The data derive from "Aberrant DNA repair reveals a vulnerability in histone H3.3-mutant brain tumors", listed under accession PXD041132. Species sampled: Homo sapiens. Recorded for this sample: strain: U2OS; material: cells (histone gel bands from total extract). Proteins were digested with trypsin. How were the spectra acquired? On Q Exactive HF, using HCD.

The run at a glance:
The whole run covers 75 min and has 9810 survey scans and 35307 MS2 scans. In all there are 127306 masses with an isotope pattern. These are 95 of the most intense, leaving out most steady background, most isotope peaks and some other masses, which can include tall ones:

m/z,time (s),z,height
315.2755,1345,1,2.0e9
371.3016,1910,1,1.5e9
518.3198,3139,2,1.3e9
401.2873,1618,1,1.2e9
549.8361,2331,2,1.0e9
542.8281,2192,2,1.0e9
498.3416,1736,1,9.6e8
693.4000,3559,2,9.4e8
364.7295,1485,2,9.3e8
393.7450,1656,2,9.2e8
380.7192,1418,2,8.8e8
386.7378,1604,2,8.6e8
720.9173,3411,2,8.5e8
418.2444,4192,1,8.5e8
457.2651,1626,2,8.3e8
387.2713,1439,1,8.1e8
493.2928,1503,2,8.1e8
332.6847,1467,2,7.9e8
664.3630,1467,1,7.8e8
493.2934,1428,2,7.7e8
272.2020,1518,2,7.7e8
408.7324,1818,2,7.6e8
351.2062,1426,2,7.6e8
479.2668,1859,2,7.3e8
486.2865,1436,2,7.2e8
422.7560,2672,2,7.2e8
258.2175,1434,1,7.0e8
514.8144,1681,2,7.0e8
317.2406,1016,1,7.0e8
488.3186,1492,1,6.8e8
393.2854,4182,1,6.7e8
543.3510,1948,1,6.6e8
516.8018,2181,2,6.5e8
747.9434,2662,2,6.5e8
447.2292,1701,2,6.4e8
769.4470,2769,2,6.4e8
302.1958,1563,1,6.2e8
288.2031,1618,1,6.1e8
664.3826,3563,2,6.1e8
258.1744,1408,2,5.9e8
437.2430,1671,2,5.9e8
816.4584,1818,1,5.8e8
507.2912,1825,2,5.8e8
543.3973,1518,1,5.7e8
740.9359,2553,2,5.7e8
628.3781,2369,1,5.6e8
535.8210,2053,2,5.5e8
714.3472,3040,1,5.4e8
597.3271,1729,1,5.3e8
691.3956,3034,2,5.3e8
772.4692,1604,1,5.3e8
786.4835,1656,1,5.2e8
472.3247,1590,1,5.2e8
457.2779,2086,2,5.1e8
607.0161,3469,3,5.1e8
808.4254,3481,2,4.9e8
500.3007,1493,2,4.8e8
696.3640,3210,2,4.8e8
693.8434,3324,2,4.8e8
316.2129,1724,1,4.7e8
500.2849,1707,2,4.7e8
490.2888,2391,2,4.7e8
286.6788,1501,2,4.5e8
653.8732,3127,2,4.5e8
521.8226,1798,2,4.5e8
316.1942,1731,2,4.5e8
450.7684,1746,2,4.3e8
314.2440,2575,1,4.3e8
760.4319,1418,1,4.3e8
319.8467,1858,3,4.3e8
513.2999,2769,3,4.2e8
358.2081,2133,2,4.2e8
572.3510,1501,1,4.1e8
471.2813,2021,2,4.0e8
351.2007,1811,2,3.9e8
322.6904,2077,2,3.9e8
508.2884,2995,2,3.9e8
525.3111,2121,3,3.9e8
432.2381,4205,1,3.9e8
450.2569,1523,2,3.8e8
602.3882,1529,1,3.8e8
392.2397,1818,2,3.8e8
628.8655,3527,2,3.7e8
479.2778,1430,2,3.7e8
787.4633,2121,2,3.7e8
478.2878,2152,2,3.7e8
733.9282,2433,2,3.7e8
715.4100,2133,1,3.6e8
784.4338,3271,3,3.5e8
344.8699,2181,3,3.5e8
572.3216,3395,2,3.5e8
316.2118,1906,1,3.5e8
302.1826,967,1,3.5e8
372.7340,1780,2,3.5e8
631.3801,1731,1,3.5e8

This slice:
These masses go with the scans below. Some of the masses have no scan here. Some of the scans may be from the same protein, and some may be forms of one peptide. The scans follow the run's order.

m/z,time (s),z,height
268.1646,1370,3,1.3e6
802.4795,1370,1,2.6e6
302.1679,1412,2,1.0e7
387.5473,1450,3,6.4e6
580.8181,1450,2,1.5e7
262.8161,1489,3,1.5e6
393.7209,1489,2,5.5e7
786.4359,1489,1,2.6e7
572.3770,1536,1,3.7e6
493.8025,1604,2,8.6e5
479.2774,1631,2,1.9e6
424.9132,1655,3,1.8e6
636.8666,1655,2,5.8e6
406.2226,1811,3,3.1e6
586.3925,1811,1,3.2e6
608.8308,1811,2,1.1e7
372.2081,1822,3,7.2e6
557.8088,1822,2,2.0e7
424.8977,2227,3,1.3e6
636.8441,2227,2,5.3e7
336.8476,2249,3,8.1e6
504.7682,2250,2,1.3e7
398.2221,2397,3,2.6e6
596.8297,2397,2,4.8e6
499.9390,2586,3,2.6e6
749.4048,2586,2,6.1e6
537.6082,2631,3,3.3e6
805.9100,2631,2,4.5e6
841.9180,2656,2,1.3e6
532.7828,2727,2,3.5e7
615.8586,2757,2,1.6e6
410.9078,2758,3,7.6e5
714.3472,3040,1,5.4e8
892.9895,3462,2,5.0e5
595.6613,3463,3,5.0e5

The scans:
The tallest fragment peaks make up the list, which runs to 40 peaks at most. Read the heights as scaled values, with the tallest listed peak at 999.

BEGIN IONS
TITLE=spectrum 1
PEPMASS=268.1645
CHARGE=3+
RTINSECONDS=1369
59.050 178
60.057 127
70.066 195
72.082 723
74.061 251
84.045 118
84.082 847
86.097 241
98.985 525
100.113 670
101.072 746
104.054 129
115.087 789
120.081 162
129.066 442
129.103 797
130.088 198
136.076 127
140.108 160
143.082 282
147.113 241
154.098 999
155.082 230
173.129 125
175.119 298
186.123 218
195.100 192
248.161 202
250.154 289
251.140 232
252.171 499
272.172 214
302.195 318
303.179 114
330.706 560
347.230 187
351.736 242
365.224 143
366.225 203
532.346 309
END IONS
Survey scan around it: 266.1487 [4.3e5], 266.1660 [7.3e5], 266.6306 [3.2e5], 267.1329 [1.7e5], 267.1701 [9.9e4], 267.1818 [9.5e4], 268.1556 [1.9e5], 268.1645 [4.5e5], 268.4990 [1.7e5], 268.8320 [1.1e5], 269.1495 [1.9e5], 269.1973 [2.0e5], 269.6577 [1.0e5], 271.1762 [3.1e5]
Assignment: AAGAGKVTK (0.99)
Fragment assignments: {"84.082": "imm. K-NH3", "129.103": "y1-H2O", "115.087": "a2", "72.082": "imm. V", "330.706": "y7 2+", "302.195": "y6 2+", "532.346": "y5", "143.082": "b2", "74.061": "y1 2+", "147.113": "y1", "366.225": "y8 2+", "248.161": "y2", "130.088": "y1-NH3", "347.230": "y3"}

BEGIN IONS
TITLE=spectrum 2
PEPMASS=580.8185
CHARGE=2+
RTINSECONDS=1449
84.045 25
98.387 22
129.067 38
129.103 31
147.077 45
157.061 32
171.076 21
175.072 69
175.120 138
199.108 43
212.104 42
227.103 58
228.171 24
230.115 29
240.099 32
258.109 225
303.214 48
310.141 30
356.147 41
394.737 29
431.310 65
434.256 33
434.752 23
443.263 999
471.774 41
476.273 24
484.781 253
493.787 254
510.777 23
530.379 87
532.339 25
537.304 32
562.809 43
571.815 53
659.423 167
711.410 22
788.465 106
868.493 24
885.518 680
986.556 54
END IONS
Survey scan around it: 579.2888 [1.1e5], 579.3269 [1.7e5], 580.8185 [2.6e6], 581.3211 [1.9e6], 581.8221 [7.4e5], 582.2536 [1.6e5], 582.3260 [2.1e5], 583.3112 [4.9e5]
Assignment: SSTPEEVKKR (0.99)
Fragment assignments: {"443.263": "y7 2+", "885.518": "y7", "493.787": "y8 2+", "484.781": "y8-H2O 2+", "258.109": "b3-H2O", "659.423": "y5", "175.120": "y1", "788.465": "y6", "530.379": "y4", "175.072": "b2", "431.310": "y3", "227.103": "internal PE", "571.815": "parent-H2O 2+", "303.214": "y2", "147.077": "a2", "199.108": "internal TP", "356.147": "internal PEE", "434.256": "y7-H2O 2+", "537.304": "y9 2+", "157.061": "b2-H2O", "394.737": "y6 2+", "84.045": "imm. E-H2O", "868.493": "y7-NH3", "228.171": "internal VK", "434.752": "y7-NH3 2+", "711.410": "internal PEEVKK"}

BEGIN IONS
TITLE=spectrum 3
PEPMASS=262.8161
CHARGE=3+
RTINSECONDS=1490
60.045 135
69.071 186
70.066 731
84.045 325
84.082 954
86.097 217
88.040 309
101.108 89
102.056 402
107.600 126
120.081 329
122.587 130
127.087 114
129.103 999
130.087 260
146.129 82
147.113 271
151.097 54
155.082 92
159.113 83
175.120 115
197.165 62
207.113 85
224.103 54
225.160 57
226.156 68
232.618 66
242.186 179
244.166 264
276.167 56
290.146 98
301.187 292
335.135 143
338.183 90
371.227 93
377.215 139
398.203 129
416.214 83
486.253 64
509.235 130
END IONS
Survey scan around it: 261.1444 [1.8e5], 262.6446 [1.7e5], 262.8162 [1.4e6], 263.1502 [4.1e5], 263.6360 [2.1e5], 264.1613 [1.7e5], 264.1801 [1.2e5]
Assignment: KLEDGPK (0.99)
Fragment assignments: {"129.103": "y1-H2O", "84.082": "imm. K-NH3", "70.066": "imm. P", "102.056": "imm. E", "84.045": "imm. E-H2O", "88.040": "imm. D", "301.187": "y3", "147.113": "y1", "244.166": "y2", "130.087": "y1-NH3", "86.097": "imm. L/I", "242.186": "b2", "122.587": "y2 2+", "398.203": "y4-H2O", "371.227": "b3", "101.108": "a1", "416.214": "y4", "226.156": "y2-H2O", "486.253": "b4", "225.160": "b2-NH3", "151.097": "y3 2+"}

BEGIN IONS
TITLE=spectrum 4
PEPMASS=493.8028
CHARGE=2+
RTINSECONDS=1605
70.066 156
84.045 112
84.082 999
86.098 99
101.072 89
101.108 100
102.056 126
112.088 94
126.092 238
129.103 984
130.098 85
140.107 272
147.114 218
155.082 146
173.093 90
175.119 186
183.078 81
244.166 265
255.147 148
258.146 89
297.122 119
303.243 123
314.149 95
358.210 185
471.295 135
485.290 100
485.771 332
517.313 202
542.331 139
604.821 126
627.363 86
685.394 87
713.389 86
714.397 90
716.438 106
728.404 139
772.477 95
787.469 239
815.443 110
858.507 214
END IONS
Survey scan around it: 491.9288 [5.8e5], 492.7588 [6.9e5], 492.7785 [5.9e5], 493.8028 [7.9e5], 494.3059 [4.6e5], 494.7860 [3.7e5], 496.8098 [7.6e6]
Assignment: KAAGAGK[Propionyl]VTK (0.35)
Fragment assignments: {"84.082": "imm. K-NH3", "129.103": "y1-H2O", "787.469": "y8", "147.114": "y1", "858.507": "y9", "716.438": "y7", "101.108": "a1", "485.290": "parent-NH3 2+"}

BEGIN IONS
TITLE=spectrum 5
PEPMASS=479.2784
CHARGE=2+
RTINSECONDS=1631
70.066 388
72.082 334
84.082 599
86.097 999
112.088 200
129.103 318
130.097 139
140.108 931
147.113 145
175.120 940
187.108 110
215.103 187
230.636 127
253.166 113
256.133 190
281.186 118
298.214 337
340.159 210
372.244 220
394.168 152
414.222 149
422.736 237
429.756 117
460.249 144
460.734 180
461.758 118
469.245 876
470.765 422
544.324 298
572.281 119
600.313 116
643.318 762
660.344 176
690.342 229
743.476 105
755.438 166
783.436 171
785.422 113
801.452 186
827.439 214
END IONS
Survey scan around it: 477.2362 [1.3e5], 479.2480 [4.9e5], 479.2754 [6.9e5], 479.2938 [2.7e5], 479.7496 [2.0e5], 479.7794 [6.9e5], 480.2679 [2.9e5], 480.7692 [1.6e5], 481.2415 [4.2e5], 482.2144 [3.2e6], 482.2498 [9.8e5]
Assignment: LK[Propionyl]AERER (0.80); LIAAERER (0.10)
The evidence is split between these peptides.
Fragment assignments, taking the likeliest candidate: {"86.097": "imm. L/I", "175.120": "y1", "643.318": "y5-NH3", "470.765": "parent-NH3 2+", "298.214": "b2", "422.736": "y6 2+", "827.439": "y6-NH3", "112.088": "imm. R-NH3", "660.344": "y5", "783.436": "b6", "755.438": "a6", "414.222": "y6-NH3 2+", "572.281": "y4-NH3", "281.186": "b2-NH3"}

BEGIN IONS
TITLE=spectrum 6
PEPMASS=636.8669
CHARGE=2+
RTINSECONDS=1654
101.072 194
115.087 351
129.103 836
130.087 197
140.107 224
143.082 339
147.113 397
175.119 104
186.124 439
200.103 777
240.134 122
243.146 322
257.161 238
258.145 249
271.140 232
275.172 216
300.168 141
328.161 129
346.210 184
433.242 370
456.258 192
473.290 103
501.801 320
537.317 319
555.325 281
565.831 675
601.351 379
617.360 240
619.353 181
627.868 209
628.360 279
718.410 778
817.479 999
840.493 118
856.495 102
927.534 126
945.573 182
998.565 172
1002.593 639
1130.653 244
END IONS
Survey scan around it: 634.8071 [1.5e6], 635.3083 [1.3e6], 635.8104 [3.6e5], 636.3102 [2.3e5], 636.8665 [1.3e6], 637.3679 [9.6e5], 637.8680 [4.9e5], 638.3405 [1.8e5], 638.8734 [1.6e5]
Compared with scan 1, the neutral mass is about 470.25 Da heavier. The peaks in common include that scan's b2 and y1. Moved by the same mass, divided by the ion's charge: that scan's y2 to 718.410 (y6 here), y3 to 817.479 (y7 here), y5 to 1002.593 (y9 here), y6 2+ to 537.317 (y10 2+ here), y7 2+ to 565.831 (y11 2+ here).
Assignment: AAGAGKVTK[Propionyl]SAQK (0.90)
Fragment assignments: {"817.479": "y7", "129.103": "y1-H2O", "718.410": "y6", "200.103": "b3", "565.831": "y11 2+", "1002.593": "y9", "186.124": "internal GK", "147.113": "y1", "601.351": "y12 2+", "433.242": "y4", "115.087": "a2", "143.082": "b2", "243.146": "a4", "501.801": "y9 2+", "537.317": "y10 2+", "555.325": "b7", "628.360": "parent-NH3 2+", "258.145": "y2-NH3", "1130.653": "y11", "617.360": "y5", "257.161": "y2-H2O", "271.140": "b4", "275.172": "y2", "627.868": "parent-H2O 2+", "130.087": "y1-NH3", "101.072": "imm. Q", "456.258": "b6", "346.210": "y3", "945.573": "y8", "998.565": "b11", "300.168": "a5", "328.161": "b5", "927.534": "b10", "840.493": "b9", "473.290": "y8 2+"}

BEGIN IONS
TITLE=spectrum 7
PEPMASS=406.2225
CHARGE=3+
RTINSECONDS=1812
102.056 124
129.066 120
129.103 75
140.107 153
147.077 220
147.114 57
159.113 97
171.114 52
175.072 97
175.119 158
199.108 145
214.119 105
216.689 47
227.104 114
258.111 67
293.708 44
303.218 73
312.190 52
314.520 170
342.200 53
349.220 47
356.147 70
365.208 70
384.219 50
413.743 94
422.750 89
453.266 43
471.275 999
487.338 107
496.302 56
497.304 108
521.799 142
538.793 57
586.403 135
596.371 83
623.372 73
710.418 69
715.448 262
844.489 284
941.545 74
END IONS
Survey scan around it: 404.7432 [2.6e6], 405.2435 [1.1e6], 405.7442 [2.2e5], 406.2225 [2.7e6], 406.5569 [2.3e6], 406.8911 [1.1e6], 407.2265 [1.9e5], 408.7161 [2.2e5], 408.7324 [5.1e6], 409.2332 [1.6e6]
Against scan 2, this peptide measures about 56.02 Da heavier. Recurring here: that scan's b2, y1 and y2. Shifted by that mass, divided by the ion's charge: scan 2's y3 to 487.338, y4 to 586.403, y5 to 715.448, y6 to 844.489, y6 2+ to 422.750.
Assignment: SSTPEEVK[Propionyl]KR (0.85); SSTPEEVKK[Propionyl]R (0.05)
These differ only in where the modification sits.
Fragment assignments, taking the likeliest candidate: {"471.275": "y7 2+", "844.489": "y6", "715.448": "y5", "147.077": "a2", "314.520": "y7 3+", "175.119": "y1", "199.108": "internal TP", "521.799": "y8 2+", "586.403": "y4", "102.056": "imm. E", "227.104": "internal PE", "487.338": "y3", "175.072": "b2", "413.743": "y6-H2O 2+", "422.750": "y6 2+", "941.545": "y7", "303.218": "y2", "356.147": "internal PEE", "258.111": "b3-H2O", "171.114": "internal TP-CO", "349.220": "y5-H2O 2+", "293.708": "y4 2+"}

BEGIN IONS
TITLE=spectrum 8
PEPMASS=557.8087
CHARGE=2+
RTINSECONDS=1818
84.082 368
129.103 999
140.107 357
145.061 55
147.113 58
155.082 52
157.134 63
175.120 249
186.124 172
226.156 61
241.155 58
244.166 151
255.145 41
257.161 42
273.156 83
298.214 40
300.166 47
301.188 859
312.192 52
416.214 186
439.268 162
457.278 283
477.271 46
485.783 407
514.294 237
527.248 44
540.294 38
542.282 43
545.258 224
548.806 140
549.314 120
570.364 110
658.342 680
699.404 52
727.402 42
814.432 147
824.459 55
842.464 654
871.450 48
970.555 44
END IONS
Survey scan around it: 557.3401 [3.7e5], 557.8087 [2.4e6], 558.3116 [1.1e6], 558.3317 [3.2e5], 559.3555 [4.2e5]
Against scan 3, this peptide measures about 328.18 Da heavier. Shared peaks include that scan's y1, y2, y3 and y4. Moved by the same mass: that scan's b2 to 570.364 (b5 here), b3 to 699.404 (b6 here), b4 to 814.432 (b7 here).
Assignment: SGKK[Propionyl]LEDGPK (0.90)
Fragment assignments: {"129.103": "y1-H2O", "301.188": "y3", "658.342": "y6", "842.464": "y7", "485.783": "y8 2+", "84.082": "imm. K-NH3", "457.278": "b4", "514.294": "y9 2+", "545.258": "y5", "416.214": "y4", "186.124": "internal GK", "439.268": "b4-H2O", "244.166": "y2", "814.432": "b7", "548.806": "parent-H2O 2+", "570.364": "b5", "273.156": "b3", "226.156": "y2-H2O", "147.113": "y1", "824.459": "y7-H2O", "145.061": "b2", "155.082": "internal GP", "699.404": "b6", "871.450": "b8", "477.271": "y8-NH3 2+", "970.555": "y8", "527.248": "y5-H2O", "542.282": "internal K[Propionyl]LED", "255.145": "b3-H2O", "298.214": "internal K[Propionyl]L"}

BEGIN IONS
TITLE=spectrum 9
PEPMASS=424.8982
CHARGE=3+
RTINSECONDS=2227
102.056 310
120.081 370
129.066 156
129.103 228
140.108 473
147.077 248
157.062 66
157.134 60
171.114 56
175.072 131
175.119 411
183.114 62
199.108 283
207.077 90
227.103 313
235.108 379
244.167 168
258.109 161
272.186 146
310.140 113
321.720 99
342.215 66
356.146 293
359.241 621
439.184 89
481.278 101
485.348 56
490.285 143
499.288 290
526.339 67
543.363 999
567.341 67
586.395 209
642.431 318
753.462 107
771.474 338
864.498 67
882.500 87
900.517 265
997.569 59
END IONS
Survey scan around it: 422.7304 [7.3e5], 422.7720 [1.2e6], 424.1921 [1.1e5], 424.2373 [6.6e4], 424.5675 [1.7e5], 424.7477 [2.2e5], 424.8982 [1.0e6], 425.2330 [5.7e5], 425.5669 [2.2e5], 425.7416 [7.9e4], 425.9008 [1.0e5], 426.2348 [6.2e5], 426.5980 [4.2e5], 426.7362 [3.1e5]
Against scan 7, this peptide measures about 56.03 Da heavier. Shared peaks include that scan's b2 and y1. Shifted by that mass, divided by the ion's charge: scan 7's y2 to 359.241, y3 to 543.363, y4 to 642.431, y4 2+ to 321.720, y5 to 771.474.
Assignment: SSTPEEVK[Propionyl]K[Propionyl]R (0.90)
Fragment assignments: {"543.363": "y3", "359.241": "y2", "175.119": "y1", "771.474": "y5", "642.431": "y4", "227.103": "internal PE", "102.056": "imm. E", "356.146": "internal PEE", "499.288": "y7 2+", "199.108": "internal TP", "900.517": "y6", "147.077": "a2", "258.109": "b3-H2O", "272.186": "y3 2+", "490.285": "y7-H2O 2+", "175.072": "b2", "753.462": "y5-H2O", "321.720": "y4 2+", "882.500": "y6-H2O", "526.339": "y3-NH3", "342.215": "y2-NH3", "157.062": "b2-H2O", "997.569": "y7", "171.114": "internal TP-CO"}

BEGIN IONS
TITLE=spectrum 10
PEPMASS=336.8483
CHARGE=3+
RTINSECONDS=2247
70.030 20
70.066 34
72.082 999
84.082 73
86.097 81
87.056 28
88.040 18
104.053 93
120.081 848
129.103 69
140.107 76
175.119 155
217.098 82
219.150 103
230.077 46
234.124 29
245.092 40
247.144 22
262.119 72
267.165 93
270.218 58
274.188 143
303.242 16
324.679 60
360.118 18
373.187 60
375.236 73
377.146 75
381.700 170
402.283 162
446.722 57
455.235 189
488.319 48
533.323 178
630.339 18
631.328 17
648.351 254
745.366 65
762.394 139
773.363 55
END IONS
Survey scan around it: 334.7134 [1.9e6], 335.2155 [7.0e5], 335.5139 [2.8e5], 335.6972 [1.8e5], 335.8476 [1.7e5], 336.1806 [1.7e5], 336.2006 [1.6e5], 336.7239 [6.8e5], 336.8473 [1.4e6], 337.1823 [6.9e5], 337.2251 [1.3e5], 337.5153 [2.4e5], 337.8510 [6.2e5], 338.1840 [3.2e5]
Assignment: VFNDMKVR (0.99)
Fragment assignments: {"72.082": "imm. V", "120.081": "imm. F", "648.351": "y5", "455.235": "y7 2+", "533.323": "y4", "381.700": "y6 2+", "402.283": "y3", "175.119": "y1", "274.188": "y2", "762.394": "y6", "219.150": "a2", "267.165": "y4 2+", "104.053": "imm. M", "377.146": "internal FND", "84.082": "imm. K-NH3", "262.119": "internal FN", "745.366": "y6-NH3", "324.679": "y5 2+", "373.187": "y6-NH3 2+", "446.722": "y7-NH3 2+", "230.077": "internal ND", "234.124": "internal FN-CO", "87.056": "imm. N", "247.144": "b2", "88.040": "imm. D", "630.339": "y5-H2O", "631.328": "y5-NH3"}

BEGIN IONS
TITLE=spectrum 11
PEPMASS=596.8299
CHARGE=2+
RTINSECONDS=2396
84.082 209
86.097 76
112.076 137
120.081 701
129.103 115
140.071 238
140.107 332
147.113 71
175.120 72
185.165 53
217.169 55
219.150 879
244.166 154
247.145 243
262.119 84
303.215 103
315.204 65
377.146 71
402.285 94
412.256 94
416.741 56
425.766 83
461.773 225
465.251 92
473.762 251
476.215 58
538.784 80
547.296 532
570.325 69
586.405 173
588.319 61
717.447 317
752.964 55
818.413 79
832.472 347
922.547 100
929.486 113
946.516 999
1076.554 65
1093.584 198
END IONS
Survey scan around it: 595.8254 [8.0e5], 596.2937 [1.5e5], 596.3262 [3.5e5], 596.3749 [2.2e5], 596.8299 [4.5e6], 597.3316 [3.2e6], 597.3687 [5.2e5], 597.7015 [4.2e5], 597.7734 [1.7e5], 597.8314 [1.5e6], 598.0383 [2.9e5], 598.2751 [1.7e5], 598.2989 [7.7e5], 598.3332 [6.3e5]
Compared with scan 10, this peptide measures about 184.12 Da heavier. Shared peaks include scan 10's b2. Moved by the same mass, divided by the ion's charge: scan 10's y3 to 586.405 (y4 here), y4 to 717.447 (y5 here), y5 to 832.472 (y6 here), y5 2+ to 416.741 (y6 2+ here), y6 to 946.516 (y7 here).
Assignment: VFNDMK[Propionyl]VRK (0.90)
Fragment assignments: {"946.516": "y7", "219.150": "a2", "120.081": "imm. F", "547.296": "y8 2+", "832.472": "y6", "717.447": "y5", "473.762": "y7 2+", "247.145": "b2", "84.082": "imm. K-NH3", "1093.584": "y8", "586.405": "y4", "129.103": "y1-H2O", "929.486": "y7-NH3", "303.215": "y2", "402.285": "y3", "465.251": "y7-NH3 2+", "262.119": "internal FN", "538.784": "y8-NH3 2+", "147.113": "y1", "377.146": "internal FND", "1076.554": "y8-NH3", "588.319": "parent-NH3 2+", "476.215": "b4", "416.741": "y6 2+"}

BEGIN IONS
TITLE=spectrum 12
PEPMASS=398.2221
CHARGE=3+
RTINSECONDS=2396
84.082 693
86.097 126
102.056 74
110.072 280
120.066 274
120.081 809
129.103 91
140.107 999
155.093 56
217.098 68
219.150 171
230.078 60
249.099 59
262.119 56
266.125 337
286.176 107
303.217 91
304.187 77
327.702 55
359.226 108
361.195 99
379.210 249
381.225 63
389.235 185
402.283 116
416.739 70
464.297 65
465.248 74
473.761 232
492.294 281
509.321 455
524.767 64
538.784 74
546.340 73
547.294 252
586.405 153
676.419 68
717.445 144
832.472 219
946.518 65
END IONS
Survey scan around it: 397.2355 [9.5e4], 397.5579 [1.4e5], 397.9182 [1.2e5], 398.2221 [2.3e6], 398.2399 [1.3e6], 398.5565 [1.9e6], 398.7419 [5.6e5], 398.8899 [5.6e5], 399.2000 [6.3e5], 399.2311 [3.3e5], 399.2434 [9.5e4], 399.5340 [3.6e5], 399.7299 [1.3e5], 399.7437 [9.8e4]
Same neutral mass as scan 11, in a different charge state and at about the same time. Shared peaks include scan 11's y3, y4, y5, y6, y6 2+, y7, y7 2+ and y8 2+.
Assignment: VFNDMK[Propionyl]VRK (0.90)
Fragment assignments: {"120.081": "imm. F", "84.082": "imm. K-NH3", "547.294": "y8 2+", "473.761": "y7 2+", "832.472": "y6", "219.150": "a2", "586.405": "y4", "717.445": "y5", "402.283": "y3", "359.226": "y5 2+", "129.103": "y1-H2O", "303.217": "y2", "465.248": "y7-NH3 2+", "538.784": "y8-NH3 2+", "416.739": "y6 2+", "946.518": "y7"}

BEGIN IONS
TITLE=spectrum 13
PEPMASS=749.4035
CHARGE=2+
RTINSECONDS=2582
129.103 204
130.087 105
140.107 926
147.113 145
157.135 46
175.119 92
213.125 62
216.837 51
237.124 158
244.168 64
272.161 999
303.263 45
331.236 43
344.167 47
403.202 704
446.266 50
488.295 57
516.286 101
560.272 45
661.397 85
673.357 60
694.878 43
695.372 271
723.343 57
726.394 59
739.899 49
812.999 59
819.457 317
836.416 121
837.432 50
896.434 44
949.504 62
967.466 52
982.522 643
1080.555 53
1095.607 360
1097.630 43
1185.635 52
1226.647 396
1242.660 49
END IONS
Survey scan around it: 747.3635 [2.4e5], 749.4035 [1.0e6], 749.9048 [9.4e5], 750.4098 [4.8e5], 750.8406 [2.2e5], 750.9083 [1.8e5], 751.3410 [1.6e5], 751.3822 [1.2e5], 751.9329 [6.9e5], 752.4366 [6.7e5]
Assignment: SK[Propionyl]MIYASSKDAIK (0.90)
Fragment assignments: {"272.161": "b2", "403.202": "b3", "982.522": "y9", "1226.647": "y11", "1095.607": "y10", "819.457": "y8", "129.103": "y1-H2O", "147.113": "y1", "130.087": "y1-NH3", "516.286": "b4", "244.168": "a2", "446.266": "y4", "331.236": "y3"}

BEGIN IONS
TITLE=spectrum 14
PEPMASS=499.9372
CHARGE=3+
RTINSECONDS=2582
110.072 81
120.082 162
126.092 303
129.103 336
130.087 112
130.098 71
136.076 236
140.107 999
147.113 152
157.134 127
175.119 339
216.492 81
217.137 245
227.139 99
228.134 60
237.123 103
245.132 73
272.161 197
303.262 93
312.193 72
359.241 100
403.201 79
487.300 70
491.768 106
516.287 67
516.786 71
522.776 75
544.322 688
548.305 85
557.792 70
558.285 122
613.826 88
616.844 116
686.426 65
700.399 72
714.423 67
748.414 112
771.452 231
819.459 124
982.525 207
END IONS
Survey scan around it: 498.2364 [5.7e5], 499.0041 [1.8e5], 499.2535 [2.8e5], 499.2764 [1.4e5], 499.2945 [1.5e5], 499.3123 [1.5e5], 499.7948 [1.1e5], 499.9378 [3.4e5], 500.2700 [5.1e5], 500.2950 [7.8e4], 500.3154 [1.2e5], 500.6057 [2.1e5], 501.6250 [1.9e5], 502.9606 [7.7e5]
The same neutral mass as scan 13, in a different charge state and at about the same time. Recurring here: scan 13's b2, b3, b4, y1, y8 and y9.
Assignment: SK[Propionyl]MIYASSKDAIK (0.90)
Fragment assignments: {"129.103": "y1-H2O", "136.076": "imm. Y", "982.525": "y9", "272.161": "b2", "147.113": "y1", "819.459": "y8", "130.087": "y1-NH3", "748.414": "y7", "491.768": "y9 2+", "613.826": "y11 2+", "548.305": "y10 2+", "403.201": "b3", "516.287": "b4"}

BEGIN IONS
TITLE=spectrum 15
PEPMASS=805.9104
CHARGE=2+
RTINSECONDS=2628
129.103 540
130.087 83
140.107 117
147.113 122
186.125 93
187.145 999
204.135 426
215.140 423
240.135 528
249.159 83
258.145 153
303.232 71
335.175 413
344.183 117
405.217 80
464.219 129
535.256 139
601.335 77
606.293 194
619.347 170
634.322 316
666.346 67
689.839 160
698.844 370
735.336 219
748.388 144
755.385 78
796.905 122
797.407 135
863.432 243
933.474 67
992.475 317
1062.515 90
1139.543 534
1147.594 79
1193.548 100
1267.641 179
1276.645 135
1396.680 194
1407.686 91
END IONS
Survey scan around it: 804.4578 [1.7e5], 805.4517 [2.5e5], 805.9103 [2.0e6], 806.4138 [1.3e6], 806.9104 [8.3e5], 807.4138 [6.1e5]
Assignment: TIEKFEKEAAEMGK (0.99)
Fragment assignments: {"187.145": "a2", "129.103": "y1-H2O", "1139.543": "y10", "240.135": "internal EK-H2O", "204.135": "y2", "215.140": "b2", "335.175": "y3", "698.844": "y12 2+", "992.475": "y9", "634.322": "y11 2+", "863.432": "y8", "735.336": "y7", "1396.680": "y12", "606.293": "y6", "1267.641": "y11", "619.347": "b5", "689.839": "y12-H2O 2+", "258.145": "internal EK", "748.388": "b6", "535.256": "y5", "797.407": "parent-H2O 2+ iso1", "1276.645": "b11", "464.219": "y4", "796.905": "parent-H2O 2+", "147.113": "y1", "344.183": "b3", "186.125": "y2-H2O", "1407.686": "b12", "130.087": "y1-NH3", "405.217": "internal EKF", "1147.594": "b10", "755.385": "y13 2+", "601.335": "b5-H2O"}

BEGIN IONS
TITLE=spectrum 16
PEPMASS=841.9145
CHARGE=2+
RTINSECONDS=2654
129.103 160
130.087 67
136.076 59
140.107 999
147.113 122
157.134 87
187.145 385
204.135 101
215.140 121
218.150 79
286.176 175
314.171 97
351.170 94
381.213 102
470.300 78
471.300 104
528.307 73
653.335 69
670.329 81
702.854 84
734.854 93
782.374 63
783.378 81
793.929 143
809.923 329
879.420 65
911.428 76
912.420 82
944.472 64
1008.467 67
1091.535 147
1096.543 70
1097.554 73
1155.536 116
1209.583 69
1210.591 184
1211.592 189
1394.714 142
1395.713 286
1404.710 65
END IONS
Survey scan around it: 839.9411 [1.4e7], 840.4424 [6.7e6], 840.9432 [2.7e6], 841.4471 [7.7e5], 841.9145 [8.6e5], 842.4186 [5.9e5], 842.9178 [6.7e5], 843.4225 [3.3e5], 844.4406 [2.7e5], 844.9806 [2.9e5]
Against scan 15, this peptide measures about 72.01 Da heavier. The peaks in common include that scan's b2, y1 and y2. Moved by the same mass, divided by the ion's charge: that scan's y11 2+ to 670.329, y12 2+ to 734.854.
Assignment: TIEK[Propionyl]FEKEAAEM[Oxidation]GK (0.90)
Fragment assignments: {"187.145": "a2", "809.923": "parent-CH4SO 2+", "129.103": "y1-H2O", "1091.535": "y10-CH4SO", "147.113": "y1", "215.140": "b2", "1155.536": "y10", "204.135": "y2", "351.170": "y3", "734.854": "y12 2+", "702.854": "y12-CH4SO 2+", "670.329": "y11 2+", "528.307": "b4", "130.087": "y1-NH3", "1008.467": "y9", "879.420": "y8", "1404.710": "y12-CH4SO", "944.472": "y9-CH4SO"}

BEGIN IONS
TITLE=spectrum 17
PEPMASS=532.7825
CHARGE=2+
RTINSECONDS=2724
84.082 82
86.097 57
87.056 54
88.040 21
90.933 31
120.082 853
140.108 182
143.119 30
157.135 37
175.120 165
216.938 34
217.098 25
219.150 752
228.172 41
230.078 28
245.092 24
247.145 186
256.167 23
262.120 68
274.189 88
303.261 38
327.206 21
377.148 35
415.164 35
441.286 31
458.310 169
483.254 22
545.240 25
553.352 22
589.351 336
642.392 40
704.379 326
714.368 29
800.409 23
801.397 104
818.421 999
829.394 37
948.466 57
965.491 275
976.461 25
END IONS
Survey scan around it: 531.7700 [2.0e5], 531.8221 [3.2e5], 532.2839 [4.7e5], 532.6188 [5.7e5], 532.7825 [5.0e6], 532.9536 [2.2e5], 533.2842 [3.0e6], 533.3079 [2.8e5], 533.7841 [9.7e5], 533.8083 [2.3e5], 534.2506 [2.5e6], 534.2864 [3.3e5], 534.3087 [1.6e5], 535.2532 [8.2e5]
Against scan 10, the neutral mass is about 56.03 Da heavier. Recurring here: that scan's b2, y1 and y2. Shifted by that mass, divided by the ion's charge: scan 10's y3 to 458.310, y4 to 589.351, y5 to 704.379, y6 to 818.421, y7 2+ to 483.254.
Assignment: VFNDMK[Propionyl]VR (0.90)
Fragment assignments: {"818.421": "y6", "120.082": "imm. F", "219.150": "a2", "589.351": "y4", "704.379": "y5", "965.491": "y7", "247.145": "b2", "458.310": "y3", "175.120": "y1", "801.397": "y6-NH3", "274.189": "y2", "262.120": "internal FN", "948.466": "y7-NH3", "87.056": "imm. N", "377.148": "internal FND", "441.286": "y3-NH3", "230.078": "internal ND", "545.240": "internal NDMK[Propionyl]", "800.409": "y6-H2O", "483.254": "y7 2+", "88.040": "imm. D"}

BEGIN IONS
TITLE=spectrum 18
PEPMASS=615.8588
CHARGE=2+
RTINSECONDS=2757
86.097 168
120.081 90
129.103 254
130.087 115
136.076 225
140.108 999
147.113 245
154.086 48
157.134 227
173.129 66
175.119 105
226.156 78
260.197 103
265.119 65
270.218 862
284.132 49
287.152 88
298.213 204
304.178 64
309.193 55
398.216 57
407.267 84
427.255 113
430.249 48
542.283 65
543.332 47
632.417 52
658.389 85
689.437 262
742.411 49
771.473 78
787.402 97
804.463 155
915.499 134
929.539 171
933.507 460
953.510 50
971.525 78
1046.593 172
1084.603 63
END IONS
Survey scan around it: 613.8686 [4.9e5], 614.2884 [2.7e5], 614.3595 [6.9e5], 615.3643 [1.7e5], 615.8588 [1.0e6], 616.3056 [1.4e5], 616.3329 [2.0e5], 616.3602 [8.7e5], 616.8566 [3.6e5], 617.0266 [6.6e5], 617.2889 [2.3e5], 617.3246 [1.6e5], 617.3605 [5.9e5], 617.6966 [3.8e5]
Assignment: K[Propionyl]LEDGPKFLK (0.90)
Fragment assignments: {"270.218": "a2", "933.507": "y8", "689.437": "y6", "129.103": "y1-H2O", "147.113": "y1", "157.134": "a1", "298.213": "b2", "1046.593": "y9", "86.097": "imm. L/I", "804.463": "y7", "915.499": "y8-H2O", "130.087": "y1-NH3", "427.255": "b3", "260.197": "y2", "120.081": "imm. F", "407.267": "y3", "971.525": "b8", "226.156": "internal PK", "542.283": "b4", "1084.603": "b9", "632.417": "y5", "953.510": "b8-H2O", "430.249": "internal GPKF"}

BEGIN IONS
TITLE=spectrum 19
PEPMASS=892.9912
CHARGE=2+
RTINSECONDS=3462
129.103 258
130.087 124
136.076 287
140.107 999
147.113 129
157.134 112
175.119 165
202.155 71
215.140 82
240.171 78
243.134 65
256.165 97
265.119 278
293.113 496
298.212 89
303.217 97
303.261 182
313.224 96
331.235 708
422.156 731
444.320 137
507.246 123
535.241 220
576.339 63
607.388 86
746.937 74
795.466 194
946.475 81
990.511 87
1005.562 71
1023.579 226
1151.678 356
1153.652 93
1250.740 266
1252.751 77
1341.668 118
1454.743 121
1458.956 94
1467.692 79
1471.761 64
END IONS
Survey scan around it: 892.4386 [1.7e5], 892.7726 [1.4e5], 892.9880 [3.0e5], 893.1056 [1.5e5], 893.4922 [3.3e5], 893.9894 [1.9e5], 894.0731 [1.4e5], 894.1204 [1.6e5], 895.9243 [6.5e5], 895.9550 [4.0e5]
Assignment: YEEIVKEVSTYIK[Propionyl]K (0.90)
Fragment assignments: {"422.156": "b3", "331.235": "y2", "293.113": "b2", "1151.678": "y9", "136.076": "imm. Y", "265.119": "a2", "1250.740": "y10", "129.103": "y1-H2O", "1023.579": "y8", "535.241": "b4", "795.466": "y6", "444.320": "y3", "147.113": "y1", "130.087": "y1-NH3", "507.246": "a4", "1454.743": "b12", "1341.668": "b11", "313.224": "y2-H2O", "298.212": "internal IK[Propionyl]", "990.511": "b8", "607.388": "y4", "215.140": "internal EI-CO", "746.937": "y12 2+", "1005.562": "y8-H2O", "243.134": "internal EI", "576.339": "y9 2+"}

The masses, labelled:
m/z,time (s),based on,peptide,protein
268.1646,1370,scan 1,AAGAGKVTK,EEF1A1 (or a close relative)
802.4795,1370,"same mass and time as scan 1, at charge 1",AAGAGKVTK,EEF1A1 (or a close relative)
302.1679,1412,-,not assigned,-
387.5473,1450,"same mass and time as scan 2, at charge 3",SSTPEEVKKR,CFL1
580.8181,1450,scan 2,SSTPEEVKKR,CFL1
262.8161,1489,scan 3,KLEDGPK,EEF1A1 (or a close relative)
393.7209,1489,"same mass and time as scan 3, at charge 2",KLEDGPK,EEF1A1 (or a close relative)
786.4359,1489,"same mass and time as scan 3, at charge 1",KLEDGPK,EEF1A1 (or a close relative)
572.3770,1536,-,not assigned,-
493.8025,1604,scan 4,KAAGAGK[Propionyl]VTK (only a guess),"EEF1A1 (or a close relative), if the peptide is right"
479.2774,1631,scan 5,LK[Propionyl]AERER (uncertain),"EEF1A1 (or a close relative), if the peptide is right"
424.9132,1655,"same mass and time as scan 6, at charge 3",AAGAGKVTK[Propionyl]SAQK,EEF1A1 (or a close relative)
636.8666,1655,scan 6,AAGAGKVTK[Propionyl]SAQK,EEF1A1 (or a close relative)
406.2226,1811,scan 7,SSTPEEVK[Propionyl]KR (site uncertain),CFL1
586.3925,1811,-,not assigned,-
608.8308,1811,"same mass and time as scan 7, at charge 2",SSTPEEVK[Propionyl]KR (site uncertain),CFL1
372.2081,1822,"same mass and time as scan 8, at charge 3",SGKK[Propionyl]LEDGPK,EEF1A1 (or a close relative)
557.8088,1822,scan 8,SGKK[Propionyl]LEDGPK,EEF1A1 (or a close relative)
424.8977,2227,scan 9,SSTPEEVK[Propionyl]K[Propionyl]R,CFL1
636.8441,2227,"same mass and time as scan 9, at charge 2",SSTPEEVK[Propionyl]K[Propionyl]R,CFL1
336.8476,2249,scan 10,VFNDMKVR,CFL1 (or a close relative)
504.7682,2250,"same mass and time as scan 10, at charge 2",VFNDMKVR,CFL1 (or a close relative)
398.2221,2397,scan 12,VFNDMK[Propionyl]VRK,CFL1 (or a close relative)
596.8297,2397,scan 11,VFNDMK[Propionyl]VRK,CFL1 (or a close relative)
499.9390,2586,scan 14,SK[Propionyl]MIYASSKDAIK,CFL1 (or a close relative)
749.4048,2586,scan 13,SK[Propionyl]MIYASSKDAIK,CFL1 (or a close relative)
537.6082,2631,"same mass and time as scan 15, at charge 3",TIEKFEKEAAEMGK,EEF1A1 (or a close relative)
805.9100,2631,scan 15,TIEKFEKEAAEMGK,EEF1A1 (or a close relative)
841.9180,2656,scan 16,TIEK[Propionyl]FEKEAAEM[Oxidation]GK,EEF1A1 (or a close relative)
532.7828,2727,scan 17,VFNDMK[Propionyl]VR,CFL1 (or a close relative)
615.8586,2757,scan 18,K[Propionyl]LEDGPKFLK,EEF1A1 (or a close relative)
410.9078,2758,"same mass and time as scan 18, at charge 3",K[Propionyl]LEDGPKFLK,EEF1A1 (or a close relative)
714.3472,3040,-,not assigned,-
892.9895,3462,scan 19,YEEIVKEVSTYIK[Propionyl]K,EEF1A1 (or a close relative)
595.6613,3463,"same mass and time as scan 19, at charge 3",YEEIVKEVSTYIK[Propionyl]K,EEF1A1 (or a close relative)

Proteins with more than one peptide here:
- Scans 1, 3, 6, 8, 15, 16, 18 and 19: 7 peptides of Elongation factor 1-alpha 1 (EEF1A1, P68104). These scans cover residues 38-51, 167-180, 383-395 and 445-457 of its 462 residues. Each could also come from a close relative. Scans 4 and 5 may belong here too.
- Scans 2, 7, 9, 10, 11, 12, 13, 14 and 17: 4 peptides of Cofilin-1 (CFL1, P23528). These scans cover residues 14-32 and 113-125 of its 166 residues. 3 of the peptides could also come from a close relative.